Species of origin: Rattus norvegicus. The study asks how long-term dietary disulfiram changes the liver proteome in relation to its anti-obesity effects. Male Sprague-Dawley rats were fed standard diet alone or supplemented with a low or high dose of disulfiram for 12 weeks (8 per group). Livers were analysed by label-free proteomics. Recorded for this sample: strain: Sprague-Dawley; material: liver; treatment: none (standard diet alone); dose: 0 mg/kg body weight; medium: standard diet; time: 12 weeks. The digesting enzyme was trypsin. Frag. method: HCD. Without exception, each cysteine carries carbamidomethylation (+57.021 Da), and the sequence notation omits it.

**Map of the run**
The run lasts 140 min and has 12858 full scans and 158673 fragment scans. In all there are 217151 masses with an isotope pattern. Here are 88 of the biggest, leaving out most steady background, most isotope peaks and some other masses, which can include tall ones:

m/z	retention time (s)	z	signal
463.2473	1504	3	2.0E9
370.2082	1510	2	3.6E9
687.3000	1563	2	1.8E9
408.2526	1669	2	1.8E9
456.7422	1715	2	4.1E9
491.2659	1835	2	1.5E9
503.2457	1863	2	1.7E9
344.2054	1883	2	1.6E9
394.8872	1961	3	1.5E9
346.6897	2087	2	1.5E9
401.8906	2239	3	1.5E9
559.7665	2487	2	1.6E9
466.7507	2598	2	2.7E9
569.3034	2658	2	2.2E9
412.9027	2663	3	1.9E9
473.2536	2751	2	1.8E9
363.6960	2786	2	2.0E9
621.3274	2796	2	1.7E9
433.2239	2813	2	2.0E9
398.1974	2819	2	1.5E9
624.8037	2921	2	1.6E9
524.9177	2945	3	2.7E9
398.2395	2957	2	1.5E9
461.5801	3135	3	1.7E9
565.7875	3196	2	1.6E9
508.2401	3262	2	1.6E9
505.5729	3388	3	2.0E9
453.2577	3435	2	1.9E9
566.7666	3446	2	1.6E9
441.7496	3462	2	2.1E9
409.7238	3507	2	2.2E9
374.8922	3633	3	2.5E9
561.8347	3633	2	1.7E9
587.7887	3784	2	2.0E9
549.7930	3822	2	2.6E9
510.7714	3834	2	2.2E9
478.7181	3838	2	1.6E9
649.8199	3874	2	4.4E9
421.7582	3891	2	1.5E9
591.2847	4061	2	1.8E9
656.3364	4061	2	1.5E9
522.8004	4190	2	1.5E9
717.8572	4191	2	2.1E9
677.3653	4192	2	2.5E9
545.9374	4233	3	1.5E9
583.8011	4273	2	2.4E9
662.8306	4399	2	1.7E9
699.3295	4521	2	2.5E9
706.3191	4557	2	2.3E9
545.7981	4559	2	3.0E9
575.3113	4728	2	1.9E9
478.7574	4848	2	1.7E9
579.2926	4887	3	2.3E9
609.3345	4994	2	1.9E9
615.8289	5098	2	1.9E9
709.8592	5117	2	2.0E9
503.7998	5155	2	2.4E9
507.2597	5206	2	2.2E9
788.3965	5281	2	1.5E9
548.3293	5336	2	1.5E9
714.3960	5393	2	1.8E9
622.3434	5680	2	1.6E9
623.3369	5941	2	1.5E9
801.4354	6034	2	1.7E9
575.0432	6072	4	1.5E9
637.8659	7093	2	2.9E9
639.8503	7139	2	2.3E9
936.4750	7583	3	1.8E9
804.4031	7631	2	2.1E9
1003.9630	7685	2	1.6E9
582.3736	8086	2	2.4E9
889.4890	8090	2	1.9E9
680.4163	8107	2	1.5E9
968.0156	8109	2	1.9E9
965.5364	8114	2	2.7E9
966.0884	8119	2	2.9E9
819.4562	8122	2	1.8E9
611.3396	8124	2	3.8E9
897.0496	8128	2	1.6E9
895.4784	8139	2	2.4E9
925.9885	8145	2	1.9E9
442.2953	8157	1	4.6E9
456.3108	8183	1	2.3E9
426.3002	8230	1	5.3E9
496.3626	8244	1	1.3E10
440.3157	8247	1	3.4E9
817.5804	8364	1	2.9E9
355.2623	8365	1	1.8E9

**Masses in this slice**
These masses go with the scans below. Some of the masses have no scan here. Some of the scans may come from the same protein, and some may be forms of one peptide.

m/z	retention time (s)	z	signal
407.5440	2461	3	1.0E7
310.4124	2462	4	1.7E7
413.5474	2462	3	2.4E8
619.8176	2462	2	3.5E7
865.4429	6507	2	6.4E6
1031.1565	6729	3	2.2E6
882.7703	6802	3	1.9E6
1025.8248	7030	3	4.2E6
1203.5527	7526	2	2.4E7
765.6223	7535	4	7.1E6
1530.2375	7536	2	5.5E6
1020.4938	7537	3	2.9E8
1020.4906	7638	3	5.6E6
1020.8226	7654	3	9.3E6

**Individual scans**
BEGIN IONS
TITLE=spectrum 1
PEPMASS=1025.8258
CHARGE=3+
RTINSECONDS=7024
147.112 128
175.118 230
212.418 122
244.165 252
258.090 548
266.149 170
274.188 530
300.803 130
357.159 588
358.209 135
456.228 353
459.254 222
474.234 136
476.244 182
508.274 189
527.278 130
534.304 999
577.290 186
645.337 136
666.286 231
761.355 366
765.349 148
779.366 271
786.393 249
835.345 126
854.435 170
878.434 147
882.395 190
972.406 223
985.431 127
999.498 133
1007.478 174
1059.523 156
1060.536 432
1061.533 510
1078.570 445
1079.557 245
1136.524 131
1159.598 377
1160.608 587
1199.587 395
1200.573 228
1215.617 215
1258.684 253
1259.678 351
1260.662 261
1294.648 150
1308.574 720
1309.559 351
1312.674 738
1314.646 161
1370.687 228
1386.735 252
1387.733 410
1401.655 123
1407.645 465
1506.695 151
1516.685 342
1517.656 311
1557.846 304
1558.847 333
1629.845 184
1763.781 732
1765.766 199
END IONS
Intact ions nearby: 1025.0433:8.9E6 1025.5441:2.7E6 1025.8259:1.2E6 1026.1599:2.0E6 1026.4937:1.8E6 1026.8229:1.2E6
Potential peptides: {"ALNDLKDQTEAIPCVVGDEEVW(ox)TSDVR": "highly likely, 90%"}
From: Delta-1-pyrroline-5-carboxylate dehydrogenase, mitochondrial (Aldh4a1, P0C2X9)
Annotated peaks:
mz,ion
175.118,y1+
274.188,y2+
357.159,int. PCV
456.228,int. PCVV
476.244,y4+
527.278,b5+
577.290,y5+
761.355,y6-H2O+
779.366,y6+
878.434,y7+
882.395,y15++
999.498,b9+
1007.478,y8+
1136.524,y9+
1199.587,b11+
1294.648,b12-H2O+
1308.574,y11+
1312.674,b12+
1401.655,b25++
1407.645,y12+
1506.695,y13+
1763.781,y15+

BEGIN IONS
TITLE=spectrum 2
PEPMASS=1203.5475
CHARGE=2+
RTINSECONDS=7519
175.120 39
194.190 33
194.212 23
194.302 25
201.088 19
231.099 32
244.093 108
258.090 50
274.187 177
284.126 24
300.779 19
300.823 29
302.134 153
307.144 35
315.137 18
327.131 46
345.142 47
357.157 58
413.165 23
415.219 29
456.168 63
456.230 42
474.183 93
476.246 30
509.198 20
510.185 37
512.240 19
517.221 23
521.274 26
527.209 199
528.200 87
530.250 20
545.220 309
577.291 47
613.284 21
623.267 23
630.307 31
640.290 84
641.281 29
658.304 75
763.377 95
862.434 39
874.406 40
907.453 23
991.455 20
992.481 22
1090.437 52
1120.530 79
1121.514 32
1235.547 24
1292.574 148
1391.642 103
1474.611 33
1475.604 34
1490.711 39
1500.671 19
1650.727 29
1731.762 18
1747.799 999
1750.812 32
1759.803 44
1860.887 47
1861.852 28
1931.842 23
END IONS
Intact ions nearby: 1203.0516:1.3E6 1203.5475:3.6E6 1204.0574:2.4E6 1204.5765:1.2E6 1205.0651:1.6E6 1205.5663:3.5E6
Potential peptides: {"DQTEAIPCVVGDEEVWTSDVR selected as M+1": "almost certain, 99%"}
From: Delta-1-pyrroline-5-carboxylate dehydrogenase, mitochondrial (Aldh4a1, P0C2X9)
Annotated peaks:
mz,ion
175.120,y1+
201.088,int. EA
231.099,int. TE
244.093,b2+
258.090,int. PC
274.187,y2+
284.126,int. TEA-H2O
302.134,int. TEA
327.131,b3-H2O+
345.142,b3+
357.157,int. PCV
415.219,int. TEAI
456.168,b4-H2O+
456.230,int. PCVV
474.183,b4+
476.246,y4+
527.209,b5-H2O+
528.200,b5-NH3+
545.220,b5+
577.291,y5+
630.307,a6+
640.290,b6-H2O+
641.281,b6-NH3+
658.304,b6+
763.377,y6+
862.434,y7+
874.406,y15++
1120.530,y9+
1235.547,y10+
1292.574,y11+
1391.642,y12+
1490.711,y13+
1650.727,y14+
1747.799,y15+
1860.887,y16+

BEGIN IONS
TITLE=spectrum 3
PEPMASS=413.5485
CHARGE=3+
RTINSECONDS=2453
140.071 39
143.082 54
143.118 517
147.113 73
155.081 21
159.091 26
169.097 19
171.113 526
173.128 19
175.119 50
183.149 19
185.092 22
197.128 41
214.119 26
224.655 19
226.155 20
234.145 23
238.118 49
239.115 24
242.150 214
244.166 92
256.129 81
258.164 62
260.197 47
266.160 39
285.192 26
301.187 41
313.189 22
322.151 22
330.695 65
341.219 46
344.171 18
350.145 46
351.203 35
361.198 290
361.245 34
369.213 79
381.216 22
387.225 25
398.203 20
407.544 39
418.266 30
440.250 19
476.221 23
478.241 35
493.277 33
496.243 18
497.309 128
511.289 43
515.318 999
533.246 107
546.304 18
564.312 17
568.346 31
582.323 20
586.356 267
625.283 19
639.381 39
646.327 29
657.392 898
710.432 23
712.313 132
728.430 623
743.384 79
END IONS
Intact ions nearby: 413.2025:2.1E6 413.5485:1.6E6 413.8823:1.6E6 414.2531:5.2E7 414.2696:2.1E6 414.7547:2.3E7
Potential peptides: {"ETHKPLGDWR": "highly likely, 90%"}
From: a variant or close relative of Delta-1-pyrroline-5-carboxylate dehydrogenase, mitochondrial (Aldh4a1, P0C2X9)
Annotated peaks:
mz,ion
159.091,imm(W)
175.119,y1+
344.171,y2-NH3+
350.145,b3-H2O+
361.198,y2+
407.544,prec-H2O+++
476.221,y3+
478.241,b4-H2O+
496.243,b4+
533.246,y4+
646.327,y5+
743.384,y6+

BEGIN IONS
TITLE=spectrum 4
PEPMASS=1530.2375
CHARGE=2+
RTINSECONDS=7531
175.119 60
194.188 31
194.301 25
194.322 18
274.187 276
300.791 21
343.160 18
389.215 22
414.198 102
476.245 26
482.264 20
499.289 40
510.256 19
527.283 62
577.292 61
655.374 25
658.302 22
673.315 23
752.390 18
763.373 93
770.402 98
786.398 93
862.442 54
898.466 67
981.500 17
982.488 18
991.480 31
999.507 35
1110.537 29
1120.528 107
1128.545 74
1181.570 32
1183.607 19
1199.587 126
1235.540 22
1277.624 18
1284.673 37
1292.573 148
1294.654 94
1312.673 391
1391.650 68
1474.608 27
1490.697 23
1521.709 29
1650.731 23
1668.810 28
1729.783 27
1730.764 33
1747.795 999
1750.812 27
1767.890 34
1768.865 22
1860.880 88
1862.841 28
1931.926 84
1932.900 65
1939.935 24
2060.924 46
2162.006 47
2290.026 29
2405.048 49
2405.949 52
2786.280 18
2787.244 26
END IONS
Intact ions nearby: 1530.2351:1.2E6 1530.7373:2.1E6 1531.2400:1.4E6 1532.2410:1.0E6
Against scan 1, the neutral mass is about 16.00 Da lighter. Shared peaks include scan 1's b5+, b9+, b11+, b12+, y1+, y2+, y4+ and y5+. Moved by the same mass: scan 1's y6+ to 763.373, y7+ to 862.442, y8+ to 991.480, y9+ to 1120.528, y11+ to 1292.573.
Potential peptides: {"ALNDLKDQTEAIPCVVGDEEVWTSDVR": "almost certain, 99%"}
From: Delta-1-pyrroline-5-carboxylate dehydrogenase, mitochondrial (Aldh4a1, P0C2X9)
Annotated peaks:
mz,ion
175.119,y1+
274.187,y2+
343.160,int. LND
389.215,y3+
414.198,b4+
476.245,y4+
499.289,a5+
510.256,b5-NH3+
527.283,b5+
577.292,y5+
655.374,b6+
752.390,b7-H2O+
763.373,y6+
770.402,b7+
862.442,y7+
898.466,b8+
981.500,b9-H2O+
982.488,b9-NH3+
991.480,y8+
999.507,b9+
1110.537,b10-H2O+
1120.528,y9+
1128.545,b10+
1181.570,b11-H2O+
1199.587,b11+
1235.540,y10+
1284.673,a12+
1292.573,y11+
1294.654,b12-H2O+
1312.673,b12+
1391.650,y12+
1490.697,y13+
1521.709,prec-NH3++
1650.731,y14+
1668.810,b15+
1729.783,y15-H2O+
1730.764,y15-NH3+
1747.795,y15+
1767.890,b16+
1860.880,y16+
1931.926,y17+
1939.935,b18+
2060.924,y18+
2162.006,y19+
2290.026,y20+
2786.280,b25+

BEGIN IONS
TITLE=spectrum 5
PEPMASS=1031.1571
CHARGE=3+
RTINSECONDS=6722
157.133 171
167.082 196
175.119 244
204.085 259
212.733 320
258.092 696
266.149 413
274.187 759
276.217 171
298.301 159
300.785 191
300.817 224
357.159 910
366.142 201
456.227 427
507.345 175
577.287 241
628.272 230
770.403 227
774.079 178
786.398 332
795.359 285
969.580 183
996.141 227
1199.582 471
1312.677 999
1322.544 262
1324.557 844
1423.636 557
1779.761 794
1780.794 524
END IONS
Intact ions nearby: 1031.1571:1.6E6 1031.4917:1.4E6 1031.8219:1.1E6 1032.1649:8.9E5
Potential peptides: {"ALNDLKDQTEAIPCVVGDEEVW(diox)TSDVR": "about even, 40%", "other": "about even, 60%"}
From: Delta-1-pyrroline-5-carboxylate dehydrogenase, mitochondrial (Aldh4a1, P0C2X9), if the peptide is right
Annotated peaks:
mz,ion
157.133,a2+
175.119,y1+
258.092,int. PC
274.187,y2+
357.159,int. PCV
456.227,int. PCVV
577.287,y5+
628.272,int. PCVVGD
770.403,b7+
795.359,y6+
1199.582,b11+
1312.677,b12+
1324.557,y11+
1423.636,y12+
1779.761,y15+

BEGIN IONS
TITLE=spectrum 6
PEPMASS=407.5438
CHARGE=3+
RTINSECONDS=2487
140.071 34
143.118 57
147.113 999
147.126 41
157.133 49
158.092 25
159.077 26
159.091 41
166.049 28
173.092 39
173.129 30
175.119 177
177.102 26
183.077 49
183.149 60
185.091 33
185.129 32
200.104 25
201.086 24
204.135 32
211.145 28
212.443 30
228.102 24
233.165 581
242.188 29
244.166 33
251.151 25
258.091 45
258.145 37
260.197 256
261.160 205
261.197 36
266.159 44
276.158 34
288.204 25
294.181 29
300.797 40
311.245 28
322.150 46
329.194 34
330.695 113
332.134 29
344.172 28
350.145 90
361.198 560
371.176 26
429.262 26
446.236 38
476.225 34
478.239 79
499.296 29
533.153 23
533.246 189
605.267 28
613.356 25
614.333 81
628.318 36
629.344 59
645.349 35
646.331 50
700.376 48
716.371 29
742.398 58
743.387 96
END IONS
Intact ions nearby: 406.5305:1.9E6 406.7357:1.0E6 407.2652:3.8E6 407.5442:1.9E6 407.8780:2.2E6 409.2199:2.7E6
Compared with scan 3, this peptide measures about 18.01 Da lighter. The peaks in common include scan 3's y1+, y2+, y3+, y4+, y5+ and y6+. Moved by the same mass: scan 3's b4+ to 478.239.
Potential peptides: {"ET(-h2o)HKPLGDWR": "about even, 60%", "E(-h2o)THKPLGDWR": "less likely, 25%"}
From: a variant or close relative of Delta-1-pyrroline-5-carboxylate dehydrogenase, mitochondrial (Aldh4a1, P0C2X9)
Annotated peaks (top candidate):
mz,ion
158.092,y1-NH3+
159.091,imm(W)
175.119,y1+
185.091,a2+
322.150,a3+
332.134,b3-H2O+
344.172,y2-NH3+
350.145,b3+
361.198,y2+
476.225,y3+
478.239,b4+
533.246,y4+
628.318,y5-H2O+
646.331,y5+
743.387,y6+

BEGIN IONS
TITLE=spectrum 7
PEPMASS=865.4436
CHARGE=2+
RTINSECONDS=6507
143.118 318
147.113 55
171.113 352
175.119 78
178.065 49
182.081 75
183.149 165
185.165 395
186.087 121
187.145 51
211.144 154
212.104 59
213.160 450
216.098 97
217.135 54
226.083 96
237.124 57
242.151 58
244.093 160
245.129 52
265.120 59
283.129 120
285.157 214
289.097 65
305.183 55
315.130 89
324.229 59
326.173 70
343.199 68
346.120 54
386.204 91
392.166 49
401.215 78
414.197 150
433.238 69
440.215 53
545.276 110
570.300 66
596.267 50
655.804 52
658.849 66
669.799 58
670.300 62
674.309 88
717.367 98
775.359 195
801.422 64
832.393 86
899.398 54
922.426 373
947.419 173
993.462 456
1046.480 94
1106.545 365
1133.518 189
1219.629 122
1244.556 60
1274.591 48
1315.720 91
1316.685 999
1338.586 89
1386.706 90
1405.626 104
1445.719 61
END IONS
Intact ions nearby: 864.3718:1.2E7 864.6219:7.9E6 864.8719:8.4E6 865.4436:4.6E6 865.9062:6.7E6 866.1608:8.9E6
Potential peptides: {"VANEPILAFTQ(deam)GSPER": "almost certain, 98%"}
From: Delta-1-pyrroline-5-carboxylate dehydrogenase, mitochondrial (Aldh4a1, P0C2X9)
Annotated peaks:
mz,ion
143.118,a2+
171.113,b2+
175.119,y1+
183.149,int. PI-CO
186.087,int. AN
211.144,int. PI
216.098,int. NE-CO
226.083,int. NE-H2O
244.093,int. NE
285.157,b3+
315.130,int. ANE
324.229,int. PIL
386.204,a4+
401.215,y3+
414.197,b4+
658.849,y12++
674.309,y6+
775.359,y7+
922.426,y8+
993.462,y9+
1106.545,y10+
1219.629,y11+
1316.685,y12+
1445.719,y13+

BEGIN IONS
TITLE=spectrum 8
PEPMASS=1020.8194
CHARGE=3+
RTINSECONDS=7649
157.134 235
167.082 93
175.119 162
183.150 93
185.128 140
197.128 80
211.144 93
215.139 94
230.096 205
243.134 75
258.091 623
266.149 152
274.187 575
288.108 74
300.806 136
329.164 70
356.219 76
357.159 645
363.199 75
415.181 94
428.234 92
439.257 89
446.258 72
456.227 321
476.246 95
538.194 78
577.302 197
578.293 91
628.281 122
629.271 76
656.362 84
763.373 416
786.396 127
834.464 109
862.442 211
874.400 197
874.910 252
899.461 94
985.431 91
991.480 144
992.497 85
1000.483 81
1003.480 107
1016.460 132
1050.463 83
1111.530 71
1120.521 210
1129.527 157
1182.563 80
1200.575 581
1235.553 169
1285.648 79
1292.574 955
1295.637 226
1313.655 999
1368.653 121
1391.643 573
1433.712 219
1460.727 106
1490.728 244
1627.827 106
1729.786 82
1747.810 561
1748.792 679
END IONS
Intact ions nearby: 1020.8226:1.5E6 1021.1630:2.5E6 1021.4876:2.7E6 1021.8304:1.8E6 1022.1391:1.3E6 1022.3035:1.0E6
Compared with scan 4, this peptide measures about 0.98 Da heavier. Recurring here: scan 4's y7+, y8+, y9+, y10+, y11+, y12+, y13+ and y15+. Moved by the same mass: that scan's b4+ to 415.181, b6+ to 656.362, b9+ to 1000.483, b10+ to 1129.527, b11+ to 1200.575.
Potential peptides: {"ALN(deam)DLKDQTEAIPCVVGDEEVWTSDVR": "highly likely, 95%"}
From: Delta-1-pyrroline-5-carboxylate dehydrogenase, mitochondrial (Aldh4a1, P0C2X9)
Annotated peaks:
mz,ion
157.134,a2+
175.119,y1+
183.150,int. IP-CO
185.128,b2+
211.144,int. IP
230.096,int. PC-CO
258.091,int. PC
274.187,y2+
357.159,int. PCV
415.181,b4+
456.227,int. PCVV
476.246,y4+
656.362,b6+
763.373,y6+
862.442,y7+
874.400,y15++
874.910,y15++ iso1
991.480,y8+
1000.483,b9+
1111.530,b10-H2O+
1120.521,y9+
1129.527,b10+
1182.563,b11-H2O+
1200.575,b11+
1235.553,y10+
1292.574,y11+
1295.637,b12-H2O+
1313.655,b12+
1391.643,y12+
1490.728,y13+
1729.786,y15-H2O+
1747.810,y15+

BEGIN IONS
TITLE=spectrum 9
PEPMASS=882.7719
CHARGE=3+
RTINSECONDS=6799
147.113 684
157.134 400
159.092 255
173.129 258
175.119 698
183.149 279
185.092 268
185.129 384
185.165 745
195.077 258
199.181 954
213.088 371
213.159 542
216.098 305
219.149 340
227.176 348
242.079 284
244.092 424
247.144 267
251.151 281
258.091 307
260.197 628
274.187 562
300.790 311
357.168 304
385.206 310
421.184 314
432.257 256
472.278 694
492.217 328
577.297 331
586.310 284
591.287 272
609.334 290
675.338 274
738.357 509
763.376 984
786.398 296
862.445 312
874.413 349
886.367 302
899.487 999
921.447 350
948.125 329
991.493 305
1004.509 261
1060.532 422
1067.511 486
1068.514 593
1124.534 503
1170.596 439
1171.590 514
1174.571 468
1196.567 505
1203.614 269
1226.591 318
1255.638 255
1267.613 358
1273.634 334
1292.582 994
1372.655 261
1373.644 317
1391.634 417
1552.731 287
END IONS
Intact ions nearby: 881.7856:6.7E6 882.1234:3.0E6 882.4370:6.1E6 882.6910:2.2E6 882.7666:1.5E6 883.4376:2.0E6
Against scan 4, the neutral mass is about 413.17 Da lighter. Recurring here: scan 4's y1+, y2+, y5+, y6+, y7+, y8+, y11+ and y12+. Moved by the same mass: that scan's b12+ to 899.487 (b8+ here), b15+ to 1255.638 (b11+ here).
Potential peptides: {"LKDQTEAIPCVVGDEEVWTSDVR": "highly likely, 90%"}
From: Delta-1-pyrroline-5-carboxylate dehydrogenase, mitochondrial (Aldh4a1, P0C2X9)
Annotated peaks:
mz,ion
159.092,imm(W)
175.119,y1+
274.187,y2+
577.297,y5+
763.376,y6+
786.398,b7+
862.445,y7+
874.413,y15++
899.487,b8+
991.493,y8+
1255.638,b11+
1292.582,y11+
1373.644,y12-H2O+
1391.634,y12+

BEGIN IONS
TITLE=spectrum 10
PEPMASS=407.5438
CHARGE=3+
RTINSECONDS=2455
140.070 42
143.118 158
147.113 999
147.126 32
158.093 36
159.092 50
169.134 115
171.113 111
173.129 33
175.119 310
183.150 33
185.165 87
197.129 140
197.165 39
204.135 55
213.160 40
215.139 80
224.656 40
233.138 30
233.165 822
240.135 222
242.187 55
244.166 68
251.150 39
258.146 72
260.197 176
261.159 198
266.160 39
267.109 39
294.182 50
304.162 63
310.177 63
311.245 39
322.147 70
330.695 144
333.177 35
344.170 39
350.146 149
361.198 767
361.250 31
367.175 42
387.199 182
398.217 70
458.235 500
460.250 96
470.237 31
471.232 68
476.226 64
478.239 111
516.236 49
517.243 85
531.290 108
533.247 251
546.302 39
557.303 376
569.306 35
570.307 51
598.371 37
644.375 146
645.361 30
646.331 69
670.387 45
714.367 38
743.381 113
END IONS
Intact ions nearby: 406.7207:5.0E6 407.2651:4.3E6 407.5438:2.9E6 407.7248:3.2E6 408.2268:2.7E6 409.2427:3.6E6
Potential peptides: {"(pyro)-ETHKPLGDWR": "about even, 45%", "other": "about even, 55%"}
From: a variant or close relative of Delta-1-pyrroline-5-carboxylate dehydrogenase, mitochondrial (Aldh4a1, P0C2X9), if the peptide is right
Annotated peaks:
mz,ion
158.093,y1-NH3+
159.092,imm(W)
175.119,y1+
344.170,y2-NH3+
350.146,b3+
361.198,y2+
476.226,y3+
478.239,b4+
533.247,y4+
646.331,y5+
743.381,y6+

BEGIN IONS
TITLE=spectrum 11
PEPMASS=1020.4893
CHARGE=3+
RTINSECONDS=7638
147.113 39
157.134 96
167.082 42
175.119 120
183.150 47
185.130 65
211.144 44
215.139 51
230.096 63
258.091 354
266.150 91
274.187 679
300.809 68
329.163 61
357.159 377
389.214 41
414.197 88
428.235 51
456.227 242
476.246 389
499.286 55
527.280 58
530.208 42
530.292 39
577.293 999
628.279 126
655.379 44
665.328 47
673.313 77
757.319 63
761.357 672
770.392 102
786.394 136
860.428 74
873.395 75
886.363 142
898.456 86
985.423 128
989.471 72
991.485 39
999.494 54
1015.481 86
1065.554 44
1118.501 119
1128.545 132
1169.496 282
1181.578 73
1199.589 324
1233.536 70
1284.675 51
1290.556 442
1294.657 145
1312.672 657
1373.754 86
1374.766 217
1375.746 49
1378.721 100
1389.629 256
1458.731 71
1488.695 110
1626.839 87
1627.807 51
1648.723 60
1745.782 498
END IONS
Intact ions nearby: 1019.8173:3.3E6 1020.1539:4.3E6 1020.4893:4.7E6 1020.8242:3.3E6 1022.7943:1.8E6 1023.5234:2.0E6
Same neutral mass as scan 4, in a different charge state, but 2 min later. Recurring here: scan 4's b11+, b12+, y1+, y2+, y3+, y4+, y5+ and y8+.
Potential peptides: {"ALNDLKDQTEAIPCVVGDEEVWTSDVR": "almost certain, 99%"}
From: Delta-1-pyrroline-5-carboxylate dehydrogenase, mitochondrial (Aldh4a1, P0C2X9)
Annotated peaks:
mz,ion
157.134,a2+
175.119,y1+
183.150,int. IP-CO
185.130,b2+
211.144,int. IP
230.096,int. PC-CO
258.091,int. PC
274.187,y2+
357.159,int. PCV
389.214,y3+
414.197,b4+
456.227,int. PCVV
476.246,y4+
499.286,a5+
527.280,b5+
577.293,y5+
628.279,int. PCVVGD
655.379,b6+
770.392,b7+
898.456,b8+
991.485,y8+
999.494,b9+
1128.545,b10+
1181.578,b11-H2O+
1199.589,b11+
1284.675,a12+
1294.657,b12-H2O+
1312.672,b12+

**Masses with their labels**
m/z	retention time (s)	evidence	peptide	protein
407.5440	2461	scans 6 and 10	ET(-h2o)HKPLGDWR (site uncertain)	a variant or close relative of Aldh4a1
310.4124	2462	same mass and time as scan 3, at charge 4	ETHKPLGDWR	a variant or close relative of Aldh4a1
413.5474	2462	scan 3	ETHKPLGDWR	a variant or close relative of Aldh4a1
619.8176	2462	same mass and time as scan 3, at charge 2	ETHKPLGDWR	a variant or close relative of Aldh4a1
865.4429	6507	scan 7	VANEPILAFTQ(deam)GSPER	Aldh4a1
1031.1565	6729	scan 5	ALNDLKDQTEAIPCVVGDEEVW(diox)TSDVR (only a guess)	Aldh4a1, if the peptide is right
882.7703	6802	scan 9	LKDQTEAIPCVVGDEEVWTSDVR	Aldh4a1
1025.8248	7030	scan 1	ALNDLKDQTEAIPCVVGDEEVW(ox)TSDVR	Aldh4a1
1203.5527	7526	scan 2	DQTEAIPCVVGDEEVWTSDVR selected as M+1	Aldh4a1
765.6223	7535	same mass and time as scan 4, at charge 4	ALNDLKDQTEAIPCVVGDEEVWTSDVR	Aldh4a1
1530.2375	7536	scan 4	ALNDLKDQTEAIPCVVGDEEVWTSDVR	Aldh4a1
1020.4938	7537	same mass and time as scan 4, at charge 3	ALNDLKDQTEAIPCVVGDEEVWTSDVR	Aldh4a1
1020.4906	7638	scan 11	ALNDLKDQTEAIPCVVGDEEVWTSDVR	Aldh4a1
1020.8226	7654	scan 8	ALN(deam)DLKDQTEAIPCVVGDEEVWTSDVR	Aldh4a1

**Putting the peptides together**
- Scans 1, 2, 3, 4, 6, 7, 8, 9 and 11: 5 peptides of Delta-1-pyrroline-5-carboxylate dehydrogenase, mitochondrial (Aldh4a1, P0C2X9) or of its close relatives. Scans 5 and 10 may belong here too.